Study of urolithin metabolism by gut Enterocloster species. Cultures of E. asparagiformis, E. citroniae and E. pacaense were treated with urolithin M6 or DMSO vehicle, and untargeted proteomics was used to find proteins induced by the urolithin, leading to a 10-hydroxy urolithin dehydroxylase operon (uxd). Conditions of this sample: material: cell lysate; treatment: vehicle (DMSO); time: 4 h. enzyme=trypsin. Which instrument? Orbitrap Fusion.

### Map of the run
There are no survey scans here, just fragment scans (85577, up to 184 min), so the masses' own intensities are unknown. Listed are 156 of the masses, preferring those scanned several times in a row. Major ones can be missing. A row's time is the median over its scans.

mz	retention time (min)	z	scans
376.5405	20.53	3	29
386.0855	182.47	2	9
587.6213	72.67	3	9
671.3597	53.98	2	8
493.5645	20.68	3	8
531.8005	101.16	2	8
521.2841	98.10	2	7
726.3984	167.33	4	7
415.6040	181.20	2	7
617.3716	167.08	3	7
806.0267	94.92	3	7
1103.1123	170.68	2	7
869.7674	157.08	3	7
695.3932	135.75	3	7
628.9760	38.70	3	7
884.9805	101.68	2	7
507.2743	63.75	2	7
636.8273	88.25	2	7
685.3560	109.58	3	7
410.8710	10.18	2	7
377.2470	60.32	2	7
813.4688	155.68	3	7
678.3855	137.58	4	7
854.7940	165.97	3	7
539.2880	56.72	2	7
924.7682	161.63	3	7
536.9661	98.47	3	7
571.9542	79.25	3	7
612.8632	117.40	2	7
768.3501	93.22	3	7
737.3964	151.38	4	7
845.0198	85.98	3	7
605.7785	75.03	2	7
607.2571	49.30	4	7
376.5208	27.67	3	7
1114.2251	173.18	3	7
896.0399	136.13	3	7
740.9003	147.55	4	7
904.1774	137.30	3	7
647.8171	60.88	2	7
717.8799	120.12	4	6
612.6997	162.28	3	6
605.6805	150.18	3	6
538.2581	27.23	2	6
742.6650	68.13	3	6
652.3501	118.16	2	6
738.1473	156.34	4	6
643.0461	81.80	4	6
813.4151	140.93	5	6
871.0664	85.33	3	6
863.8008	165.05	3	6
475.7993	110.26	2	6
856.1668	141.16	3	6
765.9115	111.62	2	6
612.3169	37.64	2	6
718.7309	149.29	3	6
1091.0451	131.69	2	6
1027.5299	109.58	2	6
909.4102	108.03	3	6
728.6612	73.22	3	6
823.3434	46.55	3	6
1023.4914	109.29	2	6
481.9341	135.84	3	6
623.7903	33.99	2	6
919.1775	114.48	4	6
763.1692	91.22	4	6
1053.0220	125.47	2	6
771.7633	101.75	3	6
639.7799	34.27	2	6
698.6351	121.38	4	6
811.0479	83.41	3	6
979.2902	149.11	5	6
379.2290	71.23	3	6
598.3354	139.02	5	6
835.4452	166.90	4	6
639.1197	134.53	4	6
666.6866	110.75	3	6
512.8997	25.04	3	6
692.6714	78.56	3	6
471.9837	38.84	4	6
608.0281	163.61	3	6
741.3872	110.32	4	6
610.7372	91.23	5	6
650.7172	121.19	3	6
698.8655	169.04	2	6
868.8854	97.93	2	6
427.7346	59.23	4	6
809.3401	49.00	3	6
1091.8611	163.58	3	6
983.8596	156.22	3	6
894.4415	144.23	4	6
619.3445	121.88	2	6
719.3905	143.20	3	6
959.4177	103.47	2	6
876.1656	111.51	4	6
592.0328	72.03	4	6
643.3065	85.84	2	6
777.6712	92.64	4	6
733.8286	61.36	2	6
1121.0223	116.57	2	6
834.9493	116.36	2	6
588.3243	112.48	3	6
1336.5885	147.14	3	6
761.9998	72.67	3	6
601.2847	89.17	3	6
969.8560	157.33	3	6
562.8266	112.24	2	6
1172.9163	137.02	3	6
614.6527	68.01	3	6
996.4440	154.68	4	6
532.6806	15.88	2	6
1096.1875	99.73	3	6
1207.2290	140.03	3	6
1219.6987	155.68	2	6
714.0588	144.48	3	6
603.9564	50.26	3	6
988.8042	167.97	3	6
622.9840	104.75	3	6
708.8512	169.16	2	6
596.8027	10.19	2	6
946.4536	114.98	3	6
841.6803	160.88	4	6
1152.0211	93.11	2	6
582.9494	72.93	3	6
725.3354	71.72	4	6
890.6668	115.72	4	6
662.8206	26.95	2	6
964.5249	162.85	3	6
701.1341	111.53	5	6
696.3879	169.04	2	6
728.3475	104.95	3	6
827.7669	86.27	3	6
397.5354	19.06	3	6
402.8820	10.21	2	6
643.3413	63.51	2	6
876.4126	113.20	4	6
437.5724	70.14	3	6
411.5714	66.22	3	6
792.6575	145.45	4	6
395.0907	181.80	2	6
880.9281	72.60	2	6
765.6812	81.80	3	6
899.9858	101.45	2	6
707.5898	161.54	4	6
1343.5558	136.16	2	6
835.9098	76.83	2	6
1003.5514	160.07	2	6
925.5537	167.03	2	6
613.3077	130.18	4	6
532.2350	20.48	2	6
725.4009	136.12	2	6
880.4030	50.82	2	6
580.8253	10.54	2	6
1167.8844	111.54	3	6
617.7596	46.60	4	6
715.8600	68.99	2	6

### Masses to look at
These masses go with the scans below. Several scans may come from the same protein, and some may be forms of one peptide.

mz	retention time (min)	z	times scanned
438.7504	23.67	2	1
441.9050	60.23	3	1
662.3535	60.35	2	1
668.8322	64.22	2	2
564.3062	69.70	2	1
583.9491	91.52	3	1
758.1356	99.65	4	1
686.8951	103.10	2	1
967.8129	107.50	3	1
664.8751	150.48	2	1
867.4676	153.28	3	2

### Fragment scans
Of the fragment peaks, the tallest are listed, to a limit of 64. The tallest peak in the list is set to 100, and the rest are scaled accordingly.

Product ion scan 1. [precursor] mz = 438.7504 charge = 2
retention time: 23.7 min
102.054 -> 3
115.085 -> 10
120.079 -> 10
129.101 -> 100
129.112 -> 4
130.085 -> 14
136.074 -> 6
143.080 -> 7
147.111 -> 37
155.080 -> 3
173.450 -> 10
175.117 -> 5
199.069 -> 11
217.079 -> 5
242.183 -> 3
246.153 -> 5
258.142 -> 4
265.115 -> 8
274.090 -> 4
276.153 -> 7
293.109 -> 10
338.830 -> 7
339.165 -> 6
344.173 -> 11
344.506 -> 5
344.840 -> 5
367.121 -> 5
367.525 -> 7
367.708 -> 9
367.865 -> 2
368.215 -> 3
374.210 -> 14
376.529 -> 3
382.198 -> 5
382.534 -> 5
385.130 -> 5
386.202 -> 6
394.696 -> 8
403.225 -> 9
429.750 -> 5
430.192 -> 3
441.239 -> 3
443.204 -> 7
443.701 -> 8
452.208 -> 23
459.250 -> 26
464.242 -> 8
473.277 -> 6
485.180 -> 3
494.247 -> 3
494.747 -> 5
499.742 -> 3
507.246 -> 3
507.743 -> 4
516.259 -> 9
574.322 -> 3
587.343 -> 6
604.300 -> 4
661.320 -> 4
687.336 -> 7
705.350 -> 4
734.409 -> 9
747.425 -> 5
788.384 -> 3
Best hit: AAFKPNTK
P(correct): 85%
Next best: anything else (confidence 15%)
From: Bifunctional O-acetylhomoserine aminocarboxypropyltransferase/cysteine synthase (GPL26_12895, A0A3E2VHQ2, Enterocloster citroniae)
Labelled peaks:
129.101,y1-H2O
147.111,y1
459.250,y4
130.085,y1-NH3
115.085,a2
120.079,Imm-F
403.225,y7^2+
734.409,y6
367.708,y6^2+
143.080,b2
587.343,y5
441.239,y4-H2O

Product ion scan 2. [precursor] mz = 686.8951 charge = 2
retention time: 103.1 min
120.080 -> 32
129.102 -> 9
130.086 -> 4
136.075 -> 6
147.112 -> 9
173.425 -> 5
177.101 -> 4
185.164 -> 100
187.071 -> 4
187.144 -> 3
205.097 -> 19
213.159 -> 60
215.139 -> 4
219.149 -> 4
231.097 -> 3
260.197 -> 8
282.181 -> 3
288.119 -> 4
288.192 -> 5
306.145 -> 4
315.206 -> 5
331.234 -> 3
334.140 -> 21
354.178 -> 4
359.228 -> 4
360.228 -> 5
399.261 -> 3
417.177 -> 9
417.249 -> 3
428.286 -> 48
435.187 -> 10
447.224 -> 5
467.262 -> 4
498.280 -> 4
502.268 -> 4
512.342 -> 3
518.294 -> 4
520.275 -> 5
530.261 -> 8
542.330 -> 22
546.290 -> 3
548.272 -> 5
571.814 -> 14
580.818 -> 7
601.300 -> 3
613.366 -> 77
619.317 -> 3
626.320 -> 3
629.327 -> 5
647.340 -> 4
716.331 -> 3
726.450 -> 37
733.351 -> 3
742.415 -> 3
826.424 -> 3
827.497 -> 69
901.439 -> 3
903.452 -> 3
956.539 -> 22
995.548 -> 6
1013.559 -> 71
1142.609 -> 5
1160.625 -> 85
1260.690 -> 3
Best hit: LVFGETIANPALK
P(correct): 99%
From: Bifunctional O-acetylhomoserine aminocarboxypropyltransferase/cysteine synthase (GPL26_12895, A0A3E2VHQ2, Enterocloster citroniae)
Labelled peaks:
185.164,a2
1160.625,y11
613.366,y6
1013.559,y10
827.497,y8
213.159,b2
428.286,y4
726.450,y7
120.080,Imm-F
542.330,y5
956.539,y9
334.140,internal FGE
205.097,internal FG
571.814,y11-H2O^2+
435.187,internal FGET
129.102,y1-H2O
147.112,y1
260.197,y2
580.818,y11^2+
995.548,y10-H2O
360.228,b3
629.327,b6-H2O
1142.609,y11-H2O
187.071,internal GE
498.280,y10-H2O^2+
130.086,y1-NH3
215.139,internal TI
177.101,internal FG-CO
354.178,internal ANPA
647.340,b6
518.294,a5
288.119,internal GET
417.249,b4
187.144,internal TI-CO
546.290,b5
282.181,internal PAL
742.415,b7-H2O
331.234,y3
231.097,internal ET

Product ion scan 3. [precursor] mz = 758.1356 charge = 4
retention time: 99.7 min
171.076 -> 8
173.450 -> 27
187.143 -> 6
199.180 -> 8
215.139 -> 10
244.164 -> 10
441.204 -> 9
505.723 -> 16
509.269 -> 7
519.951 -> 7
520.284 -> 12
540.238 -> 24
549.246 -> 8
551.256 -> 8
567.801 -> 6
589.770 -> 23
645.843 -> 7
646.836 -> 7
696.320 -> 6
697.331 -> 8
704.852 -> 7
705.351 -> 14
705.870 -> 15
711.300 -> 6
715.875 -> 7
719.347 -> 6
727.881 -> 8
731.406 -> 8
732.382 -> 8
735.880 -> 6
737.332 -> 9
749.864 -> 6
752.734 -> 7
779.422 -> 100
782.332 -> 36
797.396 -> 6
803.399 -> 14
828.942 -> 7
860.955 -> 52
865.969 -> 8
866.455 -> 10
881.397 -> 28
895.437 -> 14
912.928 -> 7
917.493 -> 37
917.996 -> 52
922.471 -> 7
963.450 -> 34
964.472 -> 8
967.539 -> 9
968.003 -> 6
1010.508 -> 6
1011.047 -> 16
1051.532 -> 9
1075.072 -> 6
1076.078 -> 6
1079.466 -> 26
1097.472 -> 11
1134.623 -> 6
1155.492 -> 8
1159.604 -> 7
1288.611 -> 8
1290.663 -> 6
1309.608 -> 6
Best hit: HLEESDAVESVLYPGLPGNRDYELAKK
P(correct): 90%
From: Bifunctional O-acetylhomoserine aminocarboxypropyltransferase/cysteine synthase (GPL26_12895, A0A3E2VHQ2, Enterocloster citroniae)
Labelled peaks:
779.422,y14^2+
860.955,y15^2+
917.996,y16^2+ isotope
917.493,y16^2+
782.332,b7
881.397,b8
1079.466,b10-H2O
540.238,b10-H2O^2+
589.770,b11-H2O^2+
505.723,b9^2+
895.437,b24^3+
520.284,y14^3+ isotope
1097.472,b10
866.455,y7
441.204,b8^2+
549.246,b10^2+
519.951,y14^3+
645.843,y11^2+
1290.663,y11
1075.072,y19^2+
1309.608,b12
711.300,b6
1010.508,parent^3+

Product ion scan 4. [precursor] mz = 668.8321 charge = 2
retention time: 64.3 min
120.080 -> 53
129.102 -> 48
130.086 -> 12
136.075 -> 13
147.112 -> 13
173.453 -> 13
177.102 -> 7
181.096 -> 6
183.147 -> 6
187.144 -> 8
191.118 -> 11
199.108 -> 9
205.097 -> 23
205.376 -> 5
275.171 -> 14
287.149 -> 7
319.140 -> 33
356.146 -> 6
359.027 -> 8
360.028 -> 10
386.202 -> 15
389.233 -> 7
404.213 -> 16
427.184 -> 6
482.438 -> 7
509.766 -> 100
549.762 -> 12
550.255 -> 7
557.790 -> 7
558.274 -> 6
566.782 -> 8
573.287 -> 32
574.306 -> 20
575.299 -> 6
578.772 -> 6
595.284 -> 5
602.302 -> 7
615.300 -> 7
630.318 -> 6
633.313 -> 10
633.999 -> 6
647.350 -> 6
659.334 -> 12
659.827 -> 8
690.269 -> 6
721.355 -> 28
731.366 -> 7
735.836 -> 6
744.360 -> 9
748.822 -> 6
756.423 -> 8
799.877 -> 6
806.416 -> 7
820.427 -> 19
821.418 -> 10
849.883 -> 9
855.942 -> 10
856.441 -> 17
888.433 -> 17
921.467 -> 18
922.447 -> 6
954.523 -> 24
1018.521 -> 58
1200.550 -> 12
Best hit: FGNPTVM[+15.9949]AVEQK
P(correct): 99%
From: Bifunctional O-acetylhomoserine aminocarboxypropyltransferase/cysteine synthase (GPL26_12895, A0A3E2VHQ2, Enterocloster citroniae)
Labelled peaks:
509.766,y9^2+
1018.521,y9
120.080,Imm-F
129.102,y1-H2O
319.140,b3
721.355,y6
954.523,y9-CH4SO
205.097,b2
820.427,y7
921.467,y8
404.213,y3
386.202,y3-H2O
275.171,y2
147.112,y1
130.086,y1-NH3
199.108,internal PT
566.782,y10^2+
756.423,y7-CH4SO
659.827,parent-H2O^2+
177.102,a2
558.274,y10-NH3^2+
181.096,internal PT-H2O

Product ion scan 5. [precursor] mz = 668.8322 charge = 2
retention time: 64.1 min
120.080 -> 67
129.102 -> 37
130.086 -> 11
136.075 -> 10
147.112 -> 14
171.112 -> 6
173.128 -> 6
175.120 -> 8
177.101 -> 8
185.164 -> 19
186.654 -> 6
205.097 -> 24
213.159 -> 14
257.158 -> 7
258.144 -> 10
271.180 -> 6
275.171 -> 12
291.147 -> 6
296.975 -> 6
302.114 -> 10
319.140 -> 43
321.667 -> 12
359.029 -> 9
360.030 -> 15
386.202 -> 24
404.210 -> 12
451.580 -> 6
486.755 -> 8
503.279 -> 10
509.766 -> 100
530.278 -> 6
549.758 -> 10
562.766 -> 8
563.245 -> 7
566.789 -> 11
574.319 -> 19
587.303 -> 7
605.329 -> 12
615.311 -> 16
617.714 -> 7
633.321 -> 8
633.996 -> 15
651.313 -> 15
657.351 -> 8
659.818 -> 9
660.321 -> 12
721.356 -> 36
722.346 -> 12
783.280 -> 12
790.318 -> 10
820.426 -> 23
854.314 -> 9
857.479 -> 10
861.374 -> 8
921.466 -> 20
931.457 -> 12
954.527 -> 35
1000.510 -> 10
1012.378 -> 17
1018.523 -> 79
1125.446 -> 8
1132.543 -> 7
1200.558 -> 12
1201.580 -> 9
The same precursor as scan 4 and at about the same time. The peaks in common include that scan's y2, y3, y6, y7, y8, y9, y9^2+ and y10^2+.
Best hit: FGNPTVM[+15.9949]AVEQK
P(correct): 99%
From: Bifunctional O-acetylhomoserine aminocarboxypropyltransferase/cysteine synthase (GPL26_12895, A0A3E2VHQ2, Enterocloster citroniae)
Labelled peaks:
509.766,y9^2+
1018.523,y9
120.080,Imm-F
319.140,b3
129.102,y1-H2O
721.356,y6
954.527,y9-CH4SO
205.097,b2
386.202,y3-H2O
820.426,y7
921.466,y8
574.319,y5
147.112,y1
404.210,y3
660.321,parent-NH3^2+
275.171,y2
566.789,y10^2+
130.086,y1-NH3
302.114,b3-NH3
258.144,y2-NH3
503.279,y4
1000.510,y9-H2O
659.818,parent-H2O^2+
177.101,a2
291.147,a3
171.112,internal AV

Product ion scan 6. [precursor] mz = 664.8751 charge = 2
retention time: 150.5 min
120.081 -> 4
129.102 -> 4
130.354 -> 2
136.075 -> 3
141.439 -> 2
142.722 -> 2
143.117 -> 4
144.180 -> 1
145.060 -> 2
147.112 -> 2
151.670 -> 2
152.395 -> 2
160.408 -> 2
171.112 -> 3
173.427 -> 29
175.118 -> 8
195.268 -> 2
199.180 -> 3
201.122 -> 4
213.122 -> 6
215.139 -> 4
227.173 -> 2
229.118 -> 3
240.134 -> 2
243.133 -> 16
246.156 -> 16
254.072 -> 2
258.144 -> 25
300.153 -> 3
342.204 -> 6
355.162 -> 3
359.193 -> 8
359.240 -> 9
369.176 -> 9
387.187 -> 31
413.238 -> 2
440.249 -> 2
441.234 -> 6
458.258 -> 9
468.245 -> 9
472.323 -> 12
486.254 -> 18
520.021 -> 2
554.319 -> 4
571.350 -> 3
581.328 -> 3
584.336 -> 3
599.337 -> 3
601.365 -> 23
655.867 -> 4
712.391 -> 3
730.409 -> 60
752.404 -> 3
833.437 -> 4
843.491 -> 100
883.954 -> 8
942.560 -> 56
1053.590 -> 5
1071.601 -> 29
Best hit: SGLEVLEELLAR
P(correct): 99%
From: Stage 0 sporulation protein A homolog (CLOSTASPAR_03833, C0D3J2, [Clostridium] asparagiforme)
Labelled peaks:
843.491,y7
730.409,y6
942.560,y8
387.187,b4
1071.601,y9
258.144,b3
601.365,y5
486.254,b5
243.133,internal LE
246.156,y2
472.323,y4
458.258,a5
359.240,y3
369.176,b4-H2O
468.245,b5-H2O
175.118,y1
359.193,a4
342.204,internal LEV
1053.590,y9-H2O
143.117,internal GL-CO
201.122,internal EV-CO
215.139,internal LE-CO
655.867,parent-H2O^2+
171.112,internal GL
599.337,b6
300.153,internal GLE
229.118,internal EV
581.328,b6-H2O
584.336,y5-NH3
712.391,y6-H2O
199.180,internal LL-CO
240.134,b3-H2O
227.173,internal LL
145.060,b2

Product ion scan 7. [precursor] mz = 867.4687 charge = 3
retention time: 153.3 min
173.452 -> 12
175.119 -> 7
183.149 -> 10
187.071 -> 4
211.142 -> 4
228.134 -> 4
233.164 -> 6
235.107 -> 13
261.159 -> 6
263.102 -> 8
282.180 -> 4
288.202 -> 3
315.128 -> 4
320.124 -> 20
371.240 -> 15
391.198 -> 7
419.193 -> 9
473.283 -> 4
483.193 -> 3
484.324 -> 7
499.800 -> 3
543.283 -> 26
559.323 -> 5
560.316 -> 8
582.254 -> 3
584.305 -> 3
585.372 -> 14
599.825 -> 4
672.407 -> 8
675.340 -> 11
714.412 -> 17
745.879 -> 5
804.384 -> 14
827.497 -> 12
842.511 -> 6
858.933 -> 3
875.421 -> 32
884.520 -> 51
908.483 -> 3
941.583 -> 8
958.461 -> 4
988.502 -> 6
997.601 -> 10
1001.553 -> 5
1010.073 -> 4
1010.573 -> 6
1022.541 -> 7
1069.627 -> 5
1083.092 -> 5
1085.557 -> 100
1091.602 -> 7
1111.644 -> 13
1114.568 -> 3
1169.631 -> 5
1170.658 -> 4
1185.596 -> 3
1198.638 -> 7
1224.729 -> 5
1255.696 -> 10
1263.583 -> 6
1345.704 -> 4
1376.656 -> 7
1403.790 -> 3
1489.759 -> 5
Best hit: DFGVYPAAHSAFLLNLGLETLPVR
P(correct): 99%
From: Bifunctional O-acetylhomoserine aminocarboxypropyltransferase/cysteine synthase (GPL26_12895, A0A3E2VHQ2, Enterocloster citroniae)
Labelled peaks:
884.520,y8
320.124,b3
714.412,y6
371.240,y3
585.372,y5
1111.644,y10
235.107,a2
827.497,y7
997.601,y9
183.149,internal LP-CO
419.193,b4
263.102,b2
1091.602,y20^2+
175.119,y1
391.198,a4
1376.656,b13
484.324,y4
1010.573,y19^2+ isotope
1263.583,b12
1224.729,y11
1001.553,y19-NH3^2+
1489.759,b14
1083.092,y20-NH3^2+
211.142,internal LP
228.134,internal LN
1010.073,y19^2+
582.254,b5
858.933,b16^2+
Probably mixed in: IFIQGIGLVGAGEFLPIAEDSGQIR (3+, m/z 867.47): b2 261.159, y2 288.202, y4 473.283, b5 559.323, y5 560.316, b6 672.407, y6 675.340, y7 804.384, b8 842.511, y8 875.421, b9 941.583, y9 988.502, y10 1085.557, y11 1198.638, b13 1255.696, y12 1345.704

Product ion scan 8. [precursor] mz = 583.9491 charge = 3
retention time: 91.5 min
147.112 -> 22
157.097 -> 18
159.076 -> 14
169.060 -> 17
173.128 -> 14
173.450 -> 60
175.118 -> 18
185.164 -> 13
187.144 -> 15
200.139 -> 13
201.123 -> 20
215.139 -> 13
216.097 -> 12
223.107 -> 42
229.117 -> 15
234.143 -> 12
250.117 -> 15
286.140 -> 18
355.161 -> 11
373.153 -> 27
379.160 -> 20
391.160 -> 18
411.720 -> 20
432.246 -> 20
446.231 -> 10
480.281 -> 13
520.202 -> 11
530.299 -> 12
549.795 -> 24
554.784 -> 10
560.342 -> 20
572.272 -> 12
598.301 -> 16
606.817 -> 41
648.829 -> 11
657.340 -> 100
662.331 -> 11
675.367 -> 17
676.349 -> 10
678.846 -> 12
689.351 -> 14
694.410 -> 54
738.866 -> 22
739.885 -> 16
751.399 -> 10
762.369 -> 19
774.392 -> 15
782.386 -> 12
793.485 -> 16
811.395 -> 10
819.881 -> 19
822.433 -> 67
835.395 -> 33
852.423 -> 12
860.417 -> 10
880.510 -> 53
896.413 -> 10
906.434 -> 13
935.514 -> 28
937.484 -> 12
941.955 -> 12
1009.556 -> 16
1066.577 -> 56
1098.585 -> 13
Best hit: EGSYTNYLFDKGIDK
P(correct): 99%
From: Histidine biosynthesis bifunctional protein HisIE (hisI, A0A3E2VHV8, Enterocloster citroniae)
Labelled peaks:
657.340,y11^2+
822.433,y7
606.817,y10^2+
935.514,y8
549.795,y9^2+
738.866,y12^2+
147.112,y1
411.720,y7^2+
379.160,internal YTN
560.342,y5
432.246,y4
286.140,internal GID
675.367,y6
169.060,b2-H2O
598.301,y10-NH3^2+
159.076,a2
1098.585,y9
782.386,y13^2+
520.202,b5-H2O
648.829,y11-NH3^2+

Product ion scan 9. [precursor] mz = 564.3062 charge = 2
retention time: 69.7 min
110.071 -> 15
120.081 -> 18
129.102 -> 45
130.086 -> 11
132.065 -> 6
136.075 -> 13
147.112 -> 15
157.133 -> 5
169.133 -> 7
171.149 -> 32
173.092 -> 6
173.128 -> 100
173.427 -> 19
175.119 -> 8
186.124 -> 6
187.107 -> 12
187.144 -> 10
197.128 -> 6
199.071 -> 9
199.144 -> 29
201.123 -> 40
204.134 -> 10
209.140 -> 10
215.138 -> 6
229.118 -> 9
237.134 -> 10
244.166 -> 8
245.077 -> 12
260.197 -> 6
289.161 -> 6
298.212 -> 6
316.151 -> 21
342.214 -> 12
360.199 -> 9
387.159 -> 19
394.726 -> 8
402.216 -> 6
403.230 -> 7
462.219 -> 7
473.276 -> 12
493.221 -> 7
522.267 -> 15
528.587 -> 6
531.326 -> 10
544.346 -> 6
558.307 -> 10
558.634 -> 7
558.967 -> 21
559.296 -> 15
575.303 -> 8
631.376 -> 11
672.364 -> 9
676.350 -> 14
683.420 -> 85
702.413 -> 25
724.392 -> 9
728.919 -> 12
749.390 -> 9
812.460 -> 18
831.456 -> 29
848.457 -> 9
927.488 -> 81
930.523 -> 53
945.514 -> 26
Best hit: TVDEPILAGGR
P(correct): 99%
From: Histidine biosynthesis bifunctional protein HisIE (hisI, A0A3E2VHV8, Enterocloster citroniae)
Labelled peaks:
173.128,a2
683.420,y7
927.488,y9
201.123,b2
316.151,b3
812.460,y8
342.214,y7^2+
360.199,y4
175.119,y1
289.161,y3
Probably mixed in: VVVEASGNIIK (2+, m/z 564.83): y1 147.112, b2 199.144, y2 260.197, b3 298.212, y5 544.346, y6 631.376, y7 702.413, y8 831.456, y9 930.523

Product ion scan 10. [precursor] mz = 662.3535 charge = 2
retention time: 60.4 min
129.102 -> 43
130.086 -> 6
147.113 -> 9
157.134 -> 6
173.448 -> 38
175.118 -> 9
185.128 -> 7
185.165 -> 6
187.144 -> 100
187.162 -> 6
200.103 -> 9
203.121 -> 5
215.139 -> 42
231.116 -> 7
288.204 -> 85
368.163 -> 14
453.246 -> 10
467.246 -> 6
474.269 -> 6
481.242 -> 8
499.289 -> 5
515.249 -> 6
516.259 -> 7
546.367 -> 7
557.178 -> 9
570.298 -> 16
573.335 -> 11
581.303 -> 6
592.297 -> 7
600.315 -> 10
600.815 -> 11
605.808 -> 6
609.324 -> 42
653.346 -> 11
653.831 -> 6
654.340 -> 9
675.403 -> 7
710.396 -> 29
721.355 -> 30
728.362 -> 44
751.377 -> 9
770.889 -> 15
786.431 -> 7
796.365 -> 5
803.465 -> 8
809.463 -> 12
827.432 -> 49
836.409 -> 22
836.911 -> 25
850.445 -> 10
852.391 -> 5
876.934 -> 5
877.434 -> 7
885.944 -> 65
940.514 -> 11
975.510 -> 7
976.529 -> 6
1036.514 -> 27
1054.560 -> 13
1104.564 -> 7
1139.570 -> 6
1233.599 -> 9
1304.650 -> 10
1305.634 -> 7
Best hit: LASNEVHVADIR
P(correct): 99%
From: Bifunctional O-acetylhomoserine aminocarboxypropyltransferase/cysteine synthase (GPL26_12895, A0A3E2VHQ2, Enterocloster citroniae)
Labelled peaks:
288.204,y2
710.396,y6
1036.514,b10
570.298,y10^2+
809.463,y7
573.335,y5
653.346,parent-H2O^2+
850.445,b8
751.377,b7
175.118,y1
185.128,b2
157.134,a2
653.831,parent-NH3^2+
474.269,y4
605.808,y11^2+
515.249,b5
1139.570,y10

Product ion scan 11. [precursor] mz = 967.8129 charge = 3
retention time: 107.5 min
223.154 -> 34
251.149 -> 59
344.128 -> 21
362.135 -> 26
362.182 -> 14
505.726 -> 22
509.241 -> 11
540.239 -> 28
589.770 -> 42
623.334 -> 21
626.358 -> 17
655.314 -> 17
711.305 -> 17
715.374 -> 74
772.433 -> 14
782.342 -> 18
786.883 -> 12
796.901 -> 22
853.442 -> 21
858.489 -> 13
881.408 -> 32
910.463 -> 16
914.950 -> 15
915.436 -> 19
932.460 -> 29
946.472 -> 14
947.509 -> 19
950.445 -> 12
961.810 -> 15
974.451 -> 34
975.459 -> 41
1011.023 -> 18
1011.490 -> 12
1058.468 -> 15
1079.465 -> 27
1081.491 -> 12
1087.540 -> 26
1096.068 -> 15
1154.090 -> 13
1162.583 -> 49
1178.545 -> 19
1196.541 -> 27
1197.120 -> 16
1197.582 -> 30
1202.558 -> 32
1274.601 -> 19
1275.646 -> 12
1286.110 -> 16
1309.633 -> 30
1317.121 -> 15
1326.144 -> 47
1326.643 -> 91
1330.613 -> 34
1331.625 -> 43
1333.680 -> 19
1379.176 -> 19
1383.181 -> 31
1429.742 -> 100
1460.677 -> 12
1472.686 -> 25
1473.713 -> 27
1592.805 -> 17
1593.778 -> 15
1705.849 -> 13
Compared with scan 3, the neutral mass is about 128.10 Da lighter. The peaks in common include scan 3's b6, b7, b8, b9^2+ and b12. Shifted by that mass, divided by the ion's charge: that scan's y11 to 1162.583 (y10 here), y14^2+ to 715.374 (y13^2+ here), y15^2+ to 796.901 (y14^2+ here), y16^2+ to 853.442 (y15^2+ here), y19^2+ to 1011.023 (y18^2+ here).
Best hit: HLEESDAVESVLYPGLPGNRDYELAK
P(correct): 99%
From: Bifunctional O-acetylhomoserine aminocarboxypropyltransferase/cysteine synthase (GPL26_12895, A0A3E2VHQ2, Enterocloster citroniae)
Labelled peaks:
1429.742,y13
1326.643,y24^2+ isotope
715.374,y13^2+
251.149,b2
1162.583,y10
1326.144,y24^2+
589.770,b11-H2O^2+
223.154,a2
881.408,b8
1309.633,b12
540.239,b10-H2O^2+
1079.465,b10-H2O
1196.541,b11
1087.540,y20-NH3^2+
1472.686,b13
796.901,y14^2+
505.726,b9^2+
623.334,y5
853.442,y15^2+
1178.545,b11-H2O
1011.023,y18^2+
782.342,b7
711.305,b6
655.314,b12^2+
1592.805,y14
1197.120,y22^2+
1286.110,b23^2+
1096.068,y20^2+
1317.121,y24-H2O^2+
961.810,parent-H2O^3+
362.182,b3-H2O
1275.646,y11
509.241,b4

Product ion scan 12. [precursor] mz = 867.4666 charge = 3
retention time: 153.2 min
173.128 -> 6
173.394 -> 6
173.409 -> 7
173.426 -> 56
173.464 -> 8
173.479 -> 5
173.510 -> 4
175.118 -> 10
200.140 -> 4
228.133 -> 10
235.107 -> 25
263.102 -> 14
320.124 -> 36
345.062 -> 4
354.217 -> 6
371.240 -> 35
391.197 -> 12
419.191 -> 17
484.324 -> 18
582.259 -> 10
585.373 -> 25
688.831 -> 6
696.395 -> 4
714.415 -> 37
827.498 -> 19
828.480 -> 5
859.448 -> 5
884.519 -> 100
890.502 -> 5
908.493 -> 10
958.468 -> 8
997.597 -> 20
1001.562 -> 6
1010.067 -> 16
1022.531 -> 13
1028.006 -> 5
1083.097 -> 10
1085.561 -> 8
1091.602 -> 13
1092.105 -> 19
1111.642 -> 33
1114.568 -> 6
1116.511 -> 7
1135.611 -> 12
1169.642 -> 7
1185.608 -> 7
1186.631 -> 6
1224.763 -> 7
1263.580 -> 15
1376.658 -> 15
The same precursor as scan 7 and at about the same time. Shared peaks include scan 7's y5, y6, y7, y8, y9, y10, y19^2+ and y20^2+.
Best hit: DFGVYPAAHSAFLLNLGLETLPVR
P(correct): 99%
From: Bifunctional O-acetylhomoserine aminocarboxypropyltransferase/cysteine synthase (GPL26_12895, A0A3E2VHQ2, Enterocloster citroniae)
Labelled peaks:
884.519,y8
714.415,y6
320.124,b3
371.240,y3
1111.642,y10
585.373,y5
235.107,a2
997.597,y9
1092.105,y20^2+ isotope
827.498,y7
484.324,y4
419.191,b4
1010.067,y19^2+
1376.658,b13
1263.580,b12
263.102,b2
1091.602,y20^2+
391.197,a4
1083.097,y20-NH3^2+
582.259,b5
175.118,y1
228.133,internal LN
1116.511,b11
1169.642,y22^2+
688.831,b13^2+
1001.562,y19-NH3^2+
354.217,y3-NH3
890.502,y16^2+
696.395,y6-H2O
200.140,internal LN-CO

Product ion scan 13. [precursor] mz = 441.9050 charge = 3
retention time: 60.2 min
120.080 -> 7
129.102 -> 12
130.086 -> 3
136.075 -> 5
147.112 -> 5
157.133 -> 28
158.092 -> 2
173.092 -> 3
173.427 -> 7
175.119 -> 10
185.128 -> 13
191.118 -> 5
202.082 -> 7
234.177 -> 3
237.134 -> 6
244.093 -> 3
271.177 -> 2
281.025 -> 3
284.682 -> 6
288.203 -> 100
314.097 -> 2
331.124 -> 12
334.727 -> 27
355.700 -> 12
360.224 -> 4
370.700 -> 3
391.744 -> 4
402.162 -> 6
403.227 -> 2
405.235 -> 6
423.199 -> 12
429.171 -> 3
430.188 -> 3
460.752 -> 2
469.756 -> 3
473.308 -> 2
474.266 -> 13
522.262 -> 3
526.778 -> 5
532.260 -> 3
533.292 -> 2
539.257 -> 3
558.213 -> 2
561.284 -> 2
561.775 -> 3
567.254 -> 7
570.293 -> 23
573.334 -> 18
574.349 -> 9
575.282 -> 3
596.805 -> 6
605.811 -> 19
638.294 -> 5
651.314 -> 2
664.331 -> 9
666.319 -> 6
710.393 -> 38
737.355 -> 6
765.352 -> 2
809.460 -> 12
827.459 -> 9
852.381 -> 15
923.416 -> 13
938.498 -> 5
The same neutral mass as scan 10, at another charge and at about the same time. The peaks in common include that scan's y1, y2, y4, y5, y6, y7, y10^2+ and y11^2+.
Best hit: LASNEVHVADIR
P(correct): 99%
From: Bifunctional O-acetylhomoserine aminocarboxypropyltransferase/cysteine synthase (GPL26_12895, A0A3E2VHQ2, Enterocloster citroniae)
Labelled peaks:
288.203,y2
710.393,y6
157.133,a2
570.293,y10^2+
605.811,y11^2+
573.334,y5
185.128,b2
474.266,y4
423.199,internal HVAD
331.124,internal SNE
809.460,y7
355.700,y6^2+
175.119,y1
202.082,internal SN
405.235,y7^2+
402.162,internal ASNE
237.134,internal VH
596.805,y11-H2O^2+
526.778,y9^2+
938.498,y8
244.093,internal NE
469.756,y8^2+
561.775,y10-NH3^2+
271.177,y2-NH3
403.227,y3
460.752,y8-H2O^2+
561.284,y10-H2O^2+
158.092,y1-NH3

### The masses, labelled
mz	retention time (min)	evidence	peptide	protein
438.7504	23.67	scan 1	AAFKPNTK	Bifunctional O-acetylhomoserine aminocarboxypropyltransferase/cysteine synthase (A0A3E2VHQ2)
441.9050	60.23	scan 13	LASNEVHVADIR	Bifunctional O-acetylhomoserine aminocarboxypropyltransferase/cysteine synthase (A0A3E2VHQ2)
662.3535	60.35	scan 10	LASNEVHVADIR	Bifunctional O-acetylhomoserine aminocarboxypropyltransferase/cysteine synthase (A0A3E2VHQ2)
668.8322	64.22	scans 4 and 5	FGNPTVM[+15.9949]AVEQK	Bifunctional O-acetylhomoserine aminocarboxypropyltransferase/cysteine synthase (A0A3E2VHQ2)
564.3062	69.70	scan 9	TVDEPILAGGR	hisI
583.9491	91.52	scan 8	EGSYTNYLFDKGIDK	hisI
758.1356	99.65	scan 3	HLEESDAVESVLYPGLPGNRDYELAKK	Bifunctional O-acetylhomoserine aminocarboxypropyltransferase/cysteine synthase (A0A3E2VHQ2)
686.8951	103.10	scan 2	LVFGETIANPALK	Bifunctional O-acetylhomoserine aminocarboxypropyltransferase/cysteine synthase (A0A3E2VHQ2)
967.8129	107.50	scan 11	HLEESDAVESVLYPGLPGNRDYELAK	Bifunctional O-acetylhomoserine aminocarboxypropyltransferase/cysteine synthase (A0A3E2VHQ2)
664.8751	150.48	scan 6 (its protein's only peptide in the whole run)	SGLEVLEELLAR	Stage 0 sporulation protein A homolog (C0D3J2) (rests on one peptide)
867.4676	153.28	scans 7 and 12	DFGVYPAAHSAFLLNLGLETLPVR	Bifunctional O-acetylhomoserine aminocarboxypropyltransferase/cysteine synthase (A0A3E2VHQ2)

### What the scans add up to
- Scans 1, 2, 3, 4, 5, 7, 10, 11, 12 and 13: 7 peptides of Bifunctional O-acetylhomoserine aminocarboxypropyltransferase/cysteine synthase (GPL26_12895, A0A3E2VHQ2, Enterocloster citroniae). These scans cover residues 54-65, 138-158, 265-288, 302-328 and 357-368 of its 422 residues.
- Scans 8 and 9: 2 peptides of Histidine biosynthesis bifunctional protein HisIE (hisI, A0A3E2VHV8, Enterocloster citroniae). These scans cover residues 71-81 and 367-381 of its 437 residues.